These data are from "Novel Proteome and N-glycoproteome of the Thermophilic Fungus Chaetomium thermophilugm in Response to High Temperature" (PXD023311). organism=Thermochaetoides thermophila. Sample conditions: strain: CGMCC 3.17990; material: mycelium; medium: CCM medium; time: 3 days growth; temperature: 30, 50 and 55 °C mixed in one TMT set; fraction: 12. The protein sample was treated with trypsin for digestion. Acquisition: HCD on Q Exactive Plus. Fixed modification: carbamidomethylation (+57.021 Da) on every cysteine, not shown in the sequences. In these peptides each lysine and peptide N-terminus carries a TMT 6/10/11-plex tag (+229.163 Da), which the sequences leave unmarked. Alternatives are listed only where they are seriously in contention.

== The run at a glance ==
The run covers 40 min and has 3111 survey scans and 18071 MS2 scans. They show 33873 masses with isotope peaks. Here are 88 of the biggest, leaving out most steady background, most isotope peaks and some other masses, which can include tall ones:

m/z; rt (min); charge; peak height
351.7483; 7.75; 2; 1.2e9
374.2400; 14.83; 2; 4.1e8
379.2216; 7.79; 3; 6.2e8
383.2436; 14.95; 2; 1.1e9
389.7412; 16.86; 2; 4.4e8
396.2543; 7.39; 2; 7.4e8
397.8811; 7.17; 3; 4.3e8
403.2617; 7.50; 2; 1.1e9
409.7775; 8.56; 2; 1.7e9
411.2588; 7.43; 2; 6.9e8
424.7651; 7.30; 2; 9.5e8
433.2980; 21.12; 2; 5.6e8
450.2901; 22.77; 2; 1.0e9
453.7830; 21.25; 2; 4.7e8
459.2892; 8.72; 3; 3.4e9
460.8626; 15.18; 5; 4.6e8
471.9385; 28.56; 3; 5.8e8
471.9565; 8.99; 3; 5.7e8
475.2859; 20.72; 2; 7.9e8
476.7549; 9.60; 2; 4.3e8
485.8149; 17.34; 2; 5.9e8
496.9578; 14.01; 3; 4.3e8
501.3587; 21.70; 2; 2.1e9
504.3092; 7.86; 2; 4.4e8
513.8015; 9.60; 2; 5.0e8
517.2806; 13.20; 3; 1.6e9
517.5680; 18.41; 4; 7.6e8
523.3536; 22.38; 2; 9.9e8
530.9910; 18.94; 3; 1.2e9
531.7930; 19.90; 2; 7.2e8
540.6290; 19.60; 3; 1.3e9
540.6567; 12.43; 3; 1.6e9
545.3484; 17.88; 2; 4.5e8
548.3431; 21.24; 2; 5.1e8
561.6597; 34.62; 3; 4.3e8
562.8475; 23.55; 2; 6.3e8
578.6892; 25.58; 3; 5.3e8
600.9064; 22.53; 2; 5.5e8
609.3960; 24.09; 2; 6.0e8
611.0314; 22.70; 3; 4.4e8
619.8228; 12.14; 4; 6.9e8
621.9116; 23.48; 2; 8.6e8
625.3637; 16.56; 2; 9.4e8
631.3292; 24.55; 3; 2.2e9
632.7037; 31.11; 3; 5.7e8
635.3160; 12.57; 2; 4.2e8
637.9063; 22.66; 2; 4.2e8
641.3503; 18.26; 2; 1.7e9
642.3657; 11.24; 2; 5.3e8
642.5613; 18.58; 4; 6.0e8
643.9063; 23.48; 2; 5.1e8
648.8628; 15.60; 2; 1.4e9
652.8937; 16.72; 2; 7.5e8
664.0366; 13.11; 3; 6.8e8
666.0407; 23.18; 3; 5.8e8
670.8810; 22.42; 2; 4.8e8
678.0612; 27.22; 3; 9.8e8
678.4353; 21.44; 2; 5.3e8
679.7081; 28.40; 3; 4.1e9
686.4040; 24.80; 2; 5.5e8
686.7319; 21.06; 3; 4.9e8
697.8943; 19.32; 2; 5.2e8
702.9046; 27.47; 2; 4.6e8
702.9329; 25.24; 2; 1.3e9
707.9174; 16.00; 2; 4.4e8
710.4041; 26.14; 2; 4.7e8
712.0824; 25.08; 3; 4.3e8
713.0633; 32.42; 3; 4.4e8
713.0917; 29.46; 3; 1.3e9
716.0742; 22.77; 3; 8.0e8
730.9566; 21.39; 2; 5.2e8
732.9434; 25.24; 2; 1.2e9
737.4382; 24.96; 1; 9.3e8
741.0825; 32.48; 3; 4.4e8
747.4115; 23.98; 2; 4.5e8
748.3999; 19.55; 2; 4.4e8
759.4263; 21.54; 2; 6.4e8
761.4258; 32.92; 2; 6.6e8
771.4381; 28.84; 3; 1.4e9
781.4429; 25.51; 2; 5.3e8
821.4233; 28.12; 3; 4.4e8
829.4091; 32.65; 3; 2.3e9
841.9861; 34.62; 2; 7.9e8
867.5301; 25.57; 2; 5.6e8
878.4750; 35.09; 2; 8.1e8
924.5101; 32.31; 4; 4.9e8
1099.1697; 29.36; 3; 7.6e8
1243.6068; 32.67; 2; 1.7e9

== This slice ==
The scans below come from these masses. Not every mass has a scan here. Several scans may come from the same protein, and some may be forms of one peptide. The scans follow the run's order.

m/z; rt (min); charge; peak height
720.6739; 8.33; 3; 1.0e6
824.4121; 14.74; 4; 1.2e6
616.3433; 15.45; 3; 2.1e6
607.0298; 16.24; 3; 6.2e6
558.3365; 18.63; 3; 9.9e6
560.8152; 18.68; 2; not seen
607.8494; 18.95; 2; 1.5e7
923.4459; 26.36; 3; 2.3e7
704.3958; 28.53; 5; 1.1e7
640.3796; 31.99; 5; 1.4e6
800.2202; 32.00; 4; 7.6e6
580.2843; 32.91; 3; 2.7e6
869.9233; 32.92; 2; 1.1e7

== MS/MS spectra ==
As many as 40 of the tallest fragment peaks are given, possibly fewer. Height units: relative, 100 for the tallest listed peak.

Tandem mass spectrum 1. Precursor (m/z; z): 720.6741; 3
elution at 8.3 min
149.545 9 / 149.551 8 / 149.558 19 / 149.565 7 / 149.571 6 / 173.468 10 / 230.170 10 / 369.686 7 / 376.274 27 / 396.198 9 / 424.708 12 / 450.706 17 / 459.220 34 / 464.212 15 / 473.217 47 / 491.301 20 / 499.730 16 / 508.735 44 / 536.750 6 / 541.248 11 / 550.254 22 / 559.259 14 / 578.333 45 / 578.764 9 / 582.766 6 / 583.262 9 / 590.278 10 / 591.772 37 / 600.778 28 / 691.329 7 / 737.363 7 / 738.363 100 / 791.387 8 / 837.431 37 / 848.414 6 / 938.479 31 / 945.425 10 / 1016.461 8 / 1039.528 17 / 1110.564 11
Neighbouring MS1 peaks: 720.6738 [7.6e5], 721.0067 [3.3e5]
Marked peaks: none made
Match: unassigned

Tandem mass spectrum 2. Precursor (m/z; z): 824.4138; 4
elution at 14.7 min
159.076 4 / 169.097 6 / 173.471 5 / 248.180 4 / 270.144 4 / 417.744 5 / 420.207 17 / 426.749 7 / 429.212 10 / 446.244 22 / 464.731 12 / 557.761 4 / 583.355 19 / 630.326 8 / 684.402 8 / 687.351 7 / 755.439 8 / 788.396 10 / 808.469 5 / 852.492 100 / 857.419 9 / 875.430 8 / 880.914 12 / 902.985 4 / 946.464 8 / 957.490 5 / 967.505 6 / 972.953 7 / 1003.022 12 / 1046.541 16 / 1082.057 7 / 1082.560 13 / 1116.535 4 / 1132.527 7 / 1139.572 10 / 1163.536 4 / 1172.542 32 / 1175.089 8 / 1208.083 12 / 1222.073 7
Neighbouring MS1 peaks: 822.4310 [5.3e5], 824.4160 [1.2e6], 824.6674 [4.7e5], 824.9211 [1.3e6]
Marked peaks: y5 = 583.355 | y6 +T = 684.402 | y7 +A = 755.439 | y8 +P = 852.492 | y8(2+) = 426.749 | y17(2+) = 902.985 | y18(2+) +E = 967.505 | y19(2+) +A = 1003.022 | y20(2+) +S = 1046.541 | y21(2+) +A = 1082.057 | y22(2+) +D = 1139.572 | y23(2+) +A = 1175.089 | b2 +TD = 446.244 | b4 +PS = 630.326 | b5 +G = 687.351 | b6 +T = 788.396 | b7 +S = 875.430 | b8 +A = 946.464 | b10 +AD = 1132.527 | b16(2+) = 880.914 | b18(2+) +PS = 972.953 | b22(2+) = 1172.542 | b23(2+) +V = 1222.073 | y8-H2O(2+) = 417.744 | b7-H2O = 857.419 | b22-H2O(2+) = 1163.536 | int(GT) = 159.076 | int(PA) = 169.097 | int(PAT) = 270.144 | y21(2+) isotope = 1082.560
Match: TDPSGTSAADASAENRPSPSTNVPATPTPLR
Conf.: confident, 99%
From: HECT-type E3 ubiquitin transferase (CTHT_0005350, G0RY44, Chaetomium thermophilum)

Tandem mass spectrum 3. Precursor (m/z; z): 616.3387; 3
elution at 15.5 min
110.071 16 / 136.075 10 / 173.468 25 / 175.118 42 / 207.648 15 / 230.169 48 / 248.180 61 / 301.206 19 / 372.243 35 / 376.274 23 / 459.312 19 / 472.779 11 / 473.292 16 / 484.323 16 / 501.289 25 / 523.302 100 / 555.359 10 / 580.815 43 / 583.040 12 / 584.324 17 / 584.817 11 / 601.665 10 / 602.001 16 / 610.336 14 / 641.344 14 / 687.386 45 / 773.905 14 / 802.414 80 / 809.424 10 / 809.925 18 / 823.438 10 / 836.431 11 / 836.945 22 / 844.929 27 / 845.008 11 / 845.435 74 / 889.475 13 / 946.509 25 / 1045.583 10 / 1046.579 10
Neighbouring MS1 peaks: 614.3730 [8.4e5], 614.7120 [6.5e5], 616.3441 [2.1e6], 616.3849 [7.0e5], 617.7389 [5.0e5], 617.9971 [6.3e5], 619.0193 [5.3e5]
Marked peaks: y1 +R = 175.118 | y5(2+) = 472.779 | y6(2+) +T = 523.302 | y7(2+) +D = 580.815 | y11(2+) = 773.905 | b1 +A = 301.206 | b2 +A = 372.243 | b3 +T = 473.292 | b5 +VD = 687.386 | b6 +D = 802.414 | b11(2+) = 836.945 | precursor-H2O(3+) = 610.336 | cleaved tag = 230.169
Match: AATVDDTPKWER
Conf.: confident, 99%
From: Major facilitator superfamily (MFS) profile domain-containing protein (CTHT_0057310, G0SCI1, Chaetomium thermophilum)

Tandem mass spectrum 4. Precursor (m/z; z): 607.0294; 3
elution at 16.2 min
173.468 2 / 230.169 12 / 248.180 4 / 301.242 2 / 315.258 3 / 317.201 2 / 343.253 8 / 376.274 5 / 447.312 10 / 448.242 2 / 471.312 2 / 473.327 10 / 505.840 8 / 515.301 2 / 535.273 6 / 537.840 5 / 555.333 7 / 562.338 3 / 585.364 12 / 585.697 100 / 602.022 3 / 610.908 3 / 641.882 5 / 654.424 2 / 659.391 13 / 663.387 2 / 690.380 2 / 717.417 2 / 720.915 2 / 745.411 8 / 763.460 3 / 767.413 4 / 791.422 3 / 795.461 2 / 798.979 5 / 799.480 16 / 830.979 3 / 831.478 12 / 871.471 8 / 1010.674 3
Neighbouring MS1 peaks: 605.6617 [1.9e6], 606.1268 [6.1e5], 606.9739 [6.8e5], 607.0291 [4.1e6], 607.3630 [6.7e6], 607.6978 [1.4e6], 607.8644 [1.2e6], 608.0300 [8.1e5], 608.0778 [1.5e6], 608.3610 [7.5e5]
Marked peaks: y1 +K = 376.274 | y2 +P = 473.327 | y5(2+) +PM(ox)K = 537.840 | b1 +S = 317.201 | b2 +M = 448.242 | b3 +S = 535.273 | b5 +PL = 745.411 | y5-CH4SO = 1010.674 | y5-CH4SO(2+) = 505.840 | a5 = 717.417 | precursor-CH4SO(3+) = 585.697 | cleaved tag = 230.169
Match: SMSPLPM(ox)KPK
Conf.: probable, 90%
From: Hedgehog receptor-like protein (CTHT_0043300, G0SAS3, Chaetomium thermophilum)

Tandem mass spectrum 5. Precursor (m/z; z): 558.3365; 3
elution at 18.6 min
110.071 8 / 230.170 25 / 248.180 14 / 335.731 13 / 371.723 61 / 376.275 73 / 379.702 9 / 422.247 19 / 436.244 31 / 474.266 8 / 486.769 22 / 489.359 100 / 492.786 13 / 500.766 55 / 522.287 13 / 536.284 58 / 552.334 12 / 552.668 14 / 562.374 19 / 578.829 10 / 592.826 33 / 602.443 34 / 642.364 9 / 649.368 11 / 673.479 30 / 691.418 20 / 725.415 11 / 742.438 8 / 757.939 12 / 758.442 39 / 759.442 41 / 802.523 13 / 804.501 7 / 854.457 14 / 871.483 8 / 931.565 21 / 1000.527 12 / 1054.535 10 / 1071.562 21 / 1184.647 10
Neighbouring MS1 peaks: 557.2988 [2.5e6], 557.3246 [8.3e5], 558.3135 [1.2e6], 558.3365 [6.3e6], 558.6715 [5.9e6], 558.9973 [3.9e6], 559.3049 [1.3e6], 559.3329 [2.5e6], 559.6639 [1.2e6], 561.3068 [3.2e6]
Marked peaks: y1 +K = 376.275 | y2 +L = 489.359 | y3 +I = 602.443 | y4 +A = 673.479 | y5 +E = 802.523 | y6 +E = 931.565 | b4 = 742.438 | b4(2+) = 371.723 | b5 +E = 871.483 | b5(2+) = 436.244 | b6 +E = 1000.527 | b6(2+) = 500.766 | b7 +A = 1071.562 | b7(2+) = 536.284 | b8 +I = 1184.647 | b8(2+) = 592.826 | b9(2+) +L = 649.368 | y8-H2O(2+) = 578.829 | b4-NH3 = 725.415 | b5-NH3 = 854.457 | b7-NH3 = 1054.535 | precursor-H2O(3+) = 552.334 | precursor-NH3(3+) = 552.668 | cleaved tag = 230.170
Match: RLQDEEAILK
Conf.: confident, 99%
From: Acetyl-CoA carboxylase-like protein (CTHT_0021690, G0S3L5, Chaetomium thermophilum)

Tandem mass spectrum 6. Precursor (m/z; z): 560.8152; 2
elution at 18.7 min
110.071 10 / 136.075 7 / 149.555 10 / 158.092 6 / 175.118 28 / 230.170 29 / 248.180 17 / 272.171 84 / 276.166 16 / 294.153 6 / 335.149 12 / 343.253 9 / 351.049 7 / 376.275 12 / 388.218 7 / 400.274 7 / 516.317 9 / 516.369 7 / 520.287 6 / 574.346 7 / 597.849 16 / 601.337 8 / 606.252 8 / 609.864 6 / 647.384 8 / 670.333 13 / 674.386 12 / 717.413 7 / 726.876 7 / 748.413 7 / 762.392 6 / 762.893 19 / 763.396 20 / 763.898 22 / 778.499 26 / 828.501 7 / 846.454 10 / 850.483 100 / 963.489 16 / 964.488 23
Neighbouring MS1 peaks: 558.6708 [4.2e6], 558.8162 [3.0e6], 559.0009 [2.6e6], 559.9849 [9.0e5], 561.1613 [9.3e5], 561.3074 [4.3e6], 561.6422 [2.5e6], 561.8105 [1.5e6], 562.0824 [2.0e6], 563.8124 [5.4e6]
Marked peaks: y1 +R = 175.118 | y2 +T = 276.166 | y4 +FP = 520.287 | b1 +L = 343.253 | b3 +EE = 601.337 | b4 +F = 748.413 | y1-NH3 = 158.092 | cleaved tag = 230.170
Match: LEEFPTR
Conf.: likely, 80%
From: HECT-type E3 ubiquitin transferase (CTHT_0005350, G0RY44, Chaetomium thermophilum), if the peptide is right

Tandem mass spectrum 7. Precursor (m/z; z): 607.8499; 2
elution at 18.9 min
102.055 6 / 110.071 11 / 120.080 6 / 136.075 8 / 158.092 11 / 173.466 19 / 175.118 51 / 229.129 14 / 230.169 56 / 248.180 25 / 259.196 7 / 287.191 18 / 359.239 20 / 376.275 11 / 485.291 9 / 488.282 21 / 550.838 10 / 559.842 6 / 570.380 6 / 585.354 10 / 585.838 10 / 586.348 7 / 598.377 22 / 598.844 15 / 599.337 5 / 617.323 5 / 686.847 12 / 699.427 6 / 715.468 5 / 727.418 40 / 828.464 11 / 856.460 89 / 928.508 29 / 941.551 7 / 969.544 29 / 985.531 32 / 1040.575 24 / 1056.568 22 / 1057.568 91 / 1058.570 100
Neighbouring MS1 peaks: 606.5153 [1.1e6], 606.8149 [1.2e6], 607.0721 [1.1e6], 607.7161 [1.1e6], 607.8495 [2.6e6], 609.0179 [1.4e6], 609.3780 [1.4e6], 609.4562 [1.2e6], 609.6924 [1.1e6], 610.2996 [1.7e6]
Marked peaks: y1 +R = 175.118 | y3 +IA = 359.239 | y4 +E = 488.282 | y5 +E = 617.323 | y8 +PTL = 928.508 | b1 +G = 287.191 | b3 +PT = 485.291 | b4 +L = 598.377 | b5 +E = 727.418 | b6 +E = 856.460 | b7 +I = 969.544 | b8 +A = 1040.575 | y1-NH3 = 158.092 | y2-NH3 = 229.129 | a1 = 259.196 | a4 = 570.380 | a5 = 699.427 | a6 = 828.464 | a7 = 941.551 | precursor-H2O(2+) = 598.844 | precursor-NH3(2+) = 599.337 | imm. E = 102.055 | cleaved tag = 230.169
Match: GPTLEEIAR
Conf.: confident, 99%
From: a variant or close relative of Major facilitator superfamily (MFS) profile domain-containing protein (CTHT_0057310, G0SCI1, Chaetomium thermophilum)

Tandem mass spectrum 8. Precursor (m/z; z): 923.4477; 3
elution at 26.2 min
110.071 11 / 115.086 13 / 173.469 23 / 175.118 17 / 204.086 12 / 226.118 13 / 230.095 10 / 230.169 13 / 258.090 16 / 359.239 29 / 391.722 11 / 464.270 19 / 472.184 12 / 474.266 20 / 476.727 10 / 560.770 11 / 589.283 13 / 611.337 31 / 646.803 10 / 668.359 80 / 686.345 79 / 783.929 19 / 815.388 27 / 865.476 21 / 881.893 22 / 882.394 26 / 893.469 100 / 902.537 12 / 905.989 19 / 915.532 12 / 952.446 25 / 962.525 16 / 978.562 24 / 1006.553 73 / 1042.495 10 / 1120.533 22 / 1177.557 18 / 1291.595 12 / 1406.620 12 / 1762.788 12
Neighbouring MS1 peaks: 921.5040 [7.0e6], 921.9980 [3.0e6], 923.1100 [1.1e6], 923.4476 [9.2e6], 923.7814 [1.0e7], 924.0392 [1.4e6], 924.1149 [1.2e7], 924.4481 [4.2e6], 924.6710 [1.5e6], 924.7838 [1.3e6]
Marked peaks: y1 +R = 175.118 | y3 +AL = 359.239 | y4 +D = 474.266 | y6 +PD = 686.345 | y7 +E = 815.388 | y8 +H = 952.446 | y8(2+) = 476.727 | y10 +PA = 1120.533 | y10(2+) = 560.770 | y11 +G = 1177.557 | y12 +N = 1291.595 | y13 +D = 1406.620 | y16 +PCV = 1762.788 | y16(2+) = 881.893 | b2 +SF = 464.270 | b3 +F = 611.337 | b4 +G = 668.359 | b6 +PQ = 893.469 | b7 +L = 1006.553 | a6 = 865.476 | a7 = 978.562 | int(PQ) = 226.118 | int(PC-CO) = 230.095 | int(PC) = 258.090 | int(PCVD) = 472.184 | imm. H = 110.071 | cleaved tag = 230.169 | y16(2+) isotope = 882.394
Match: SFFGPQLPCVDNGPAHEPDDALR
Conf.: confident, 99%
From: Hedgehog receptor-like protein (CTHT_0043300, G0SAS3, Chaetomium thermophilum)

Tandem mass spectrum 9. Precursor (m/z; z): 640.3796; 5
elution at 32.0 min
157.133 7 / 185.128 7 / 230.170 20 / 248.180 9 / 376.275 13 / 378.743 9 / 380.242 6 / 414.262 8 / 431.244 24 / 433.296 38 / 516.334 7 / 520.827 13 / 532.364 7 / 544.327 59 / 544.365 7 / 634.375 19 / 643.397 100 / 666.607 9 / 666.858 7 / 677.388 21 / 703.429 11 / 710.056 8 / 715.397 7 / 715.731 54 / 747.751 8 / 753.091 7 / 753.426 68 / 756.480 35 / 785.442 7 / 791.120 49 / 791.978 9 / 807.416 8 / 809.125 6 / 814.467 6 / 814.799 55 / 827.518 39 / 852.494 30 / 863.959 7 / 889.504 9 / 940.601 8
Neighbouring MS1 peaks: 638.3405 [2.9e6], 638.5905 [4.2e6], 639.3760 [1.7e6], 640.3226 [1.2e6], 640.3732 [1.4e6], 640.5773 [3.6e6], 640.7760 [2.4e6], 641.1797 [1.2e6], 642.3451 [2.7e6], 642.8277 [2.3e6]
Marked peaks: y1 +K = 376.275 | y2 +G = 433.296 | y3 +V = 532.364 | y5 +GN = 703.429 | y13(3+) = 634.375 | y14(3+) +E = 677.388 | y15(3+) +D = 715.731 | y16(3+) +L = 753.426 | y17(3+) +L = 791.120 | y18(3+) +A = 814.799 | y19(3+) +L = 852.494 | b2 +NS = 431.244 | b3 +L = 544.327 | b4 +V = 643.397 | b5 +L = 756.480 | b6 +A = 827.518 | b7 +L = 940.601 | b20(3+) = 889.504 | a3 = 516.334 | int(LA-CO) = 157.133 | int(LA) = 185.128 | cleaved tag = 230.170
Match: NSLVLALLDEYRPNKPNVGNVGK
Conf.: confident, 99%
From: Acetyl-CoA carboxylase-like protein (CTHT_0021690, G0S3L5, Chaetomium thermophilum)

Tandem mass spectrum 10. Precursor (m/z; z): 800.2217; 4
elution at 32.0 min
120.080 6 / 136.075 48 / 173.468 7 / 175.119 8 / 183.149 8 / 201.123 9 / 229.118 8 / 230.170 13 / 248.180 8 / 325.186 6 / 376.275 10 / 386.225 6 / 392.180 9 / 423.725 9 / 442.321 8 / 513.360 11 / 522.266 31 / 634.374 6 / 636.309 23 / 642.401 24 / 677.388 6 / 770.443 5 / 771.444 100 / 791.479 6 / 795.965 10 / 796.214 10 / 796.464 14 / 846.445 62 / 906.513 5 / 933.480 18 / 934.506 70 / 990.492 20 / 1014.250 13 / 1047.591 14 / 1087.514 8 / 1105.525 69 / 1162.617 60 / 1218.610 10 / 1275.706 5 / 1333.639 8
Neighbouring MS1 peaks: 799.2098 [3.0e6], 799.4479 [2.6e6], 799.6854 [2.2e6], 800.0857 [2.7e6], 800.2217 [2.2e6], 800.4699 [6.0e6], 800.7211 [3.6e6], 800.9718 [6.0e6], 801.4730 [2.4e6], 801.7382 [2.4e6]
The same neutral mass as scan 9, in a different charge state and at about the same time. Recurring here: that scan's y1, y13(3+) and y14(3+).
Marked peaks: y1 +K = 376.275 | y11(2+) = 791.479 | y13(3+) +YR = 634.374 | y14(3+) +E = 677.388 | precursor-NH3(4+) = 795.965 | imm. Y = 136.075 | cleaved tag = 230.170 | precursor-NH3(4+) isotope = 796.214 | precursor-NH3(4+) 2nd isotope = 796.464
Match: NSLVLALLDEYRPNKPNVGNVGK
Conf.: possible, 60%
Could also be: PFQSGLLRQGAVRTM(ox)GGLGAIAKPAAR (unlikely, 10%)
The evidence is split between these peptides.
From: Acetyl-CoA carboxylase-like protein (CTHT_0021690, G0S3L5, Chaetomium thermophilum), if the peptide is right

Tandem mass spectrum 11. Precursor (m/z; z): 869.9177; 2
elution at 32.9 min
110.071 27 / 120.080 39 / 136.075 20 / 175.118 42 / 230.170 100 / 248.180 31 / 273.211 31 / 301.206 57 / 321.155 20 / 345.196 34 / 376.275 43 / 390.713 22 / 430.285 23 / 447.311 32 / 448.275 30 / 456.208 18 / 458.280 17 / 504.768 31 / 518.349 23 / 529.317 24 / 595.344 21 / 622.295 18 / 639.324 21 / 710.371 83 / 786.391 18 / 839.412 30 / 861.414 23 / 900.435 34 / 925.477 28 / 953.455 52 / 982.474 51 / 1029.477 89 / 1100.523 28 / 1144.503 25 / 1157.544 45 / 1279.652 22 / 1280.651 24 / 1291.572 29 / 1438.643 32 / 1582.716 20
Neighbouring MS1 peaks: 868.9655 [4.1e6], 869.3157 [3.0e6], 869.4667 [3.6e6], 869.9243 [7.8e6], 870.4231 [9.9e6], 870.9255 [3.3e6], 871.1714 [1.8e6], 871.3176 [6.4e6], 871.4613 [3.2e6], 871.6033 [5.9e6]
Marked peaks: y1 +R = 175.118 | y5 = 639.324 | y6 +F = 786.391 | y7 +N = 900.435 | y8 +E = 1029.477 | y9 +D = 1144.503 | y10 +F = 1291.572 | y11 +F = 1438.643 | b1 +A = 301.206 | b2 +F = 448.275 | b3 +F = 595.344 | b4 +D = 710.371 | b5 +E = 839.412 | b6 +N = 953.455 | b7 +F = 1100.523 | b8 +G = 1157.544 | y2-NH3 = 321.155 | y5-NH3 = 622.295 | a1 = 273.211 | precursor-NH3(2+) = 861.414 | imm. F = 120.080 | imm. Y = 136.075 | cleaved tag = 230.170
Match: AFFDENFGPFYR
Conf.: probable, 90%
From: Hedgehog receptor-like protein (CTHT_0043300, G0SAS3, Chaetomium thermophilum)

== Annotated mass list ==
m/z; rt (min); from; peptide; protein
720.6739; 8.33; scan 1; unlabelled; -
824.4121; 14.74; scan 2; TDPSGTSAADASAENRPSPSTNVPATPTPLR; HECT-type E3 ubiquitin transferase (G0RY44)
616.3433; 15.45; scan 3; AATVDDTPKWER; Major facilitator superfamily (MFS) profile domain-containing protein (G0SCI1)
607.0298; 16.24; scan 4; SMSPLPM(ox)KPK; Hedgehog receptor-like protein (G0SAS3)
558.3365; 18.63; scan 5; RLQDEEAILK; Acetyl-CoA carboxylase-like protein (G0S3L5)
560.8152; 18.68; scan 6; LEEFPTR (uncertain); HECT-type E3 ubiquitin transferase (G0RY44), if the peptide is right
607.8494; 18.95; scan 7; GPTLEEIAR; a variant or close relative of Major facilitator superfamily (MFS) profile domain-containing protein (G0SCI1)
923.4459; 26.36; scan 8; SFFGPQLPCVDNGPAHEPDDALR; Hedgehog receptor-like protein (G0SAS3)
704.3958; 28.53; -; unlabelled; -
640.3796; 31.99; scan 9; NSLVLALLDEYRPNKPNVGNVGK; Acetyl-CoA carboxylase-like protein (G0S3L5)
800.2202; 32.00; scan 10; NSLVLALLDEYRPNKPNVGNVGK (uncertain); Acetyl-CoA carboxylase-like protein (G0S3L5), if the peptide is right
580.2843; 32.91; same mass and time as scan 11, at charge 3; AFFDENFGPFYR; Hedgehog receptor-like protein (G0SAS3)
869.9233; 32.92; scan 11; AFFDENFGPFYR; Hedgehog receptor-like protein (G0SAS3)

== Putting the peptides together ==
- Scans 3 and 7: 2 peptides of Major facilitator superfamily (MFS) profile domain-containing protein (CTHT_0057310, G0SCI1, Chaetomium thermophilum) or of its close relatives.
- Scans 4, 8 and 11: 3 peptides of Hedgehog receptor-like protein (CTHT_0043300, G0SAS3, Chaetomium thermophilum). These scans cover residues 53-75, 226-235 and 406-417 of its 1313 residues.
- Scans 5 and 9: 2 peptides of Acetyl-CoA carboxylase-like protein (CTHT_0021690, G0S3L5, Chaetomium thermophilum). These scans cover residues 944-953 and 979-1001 of its 2297 residues. Scan 10 may belong here too.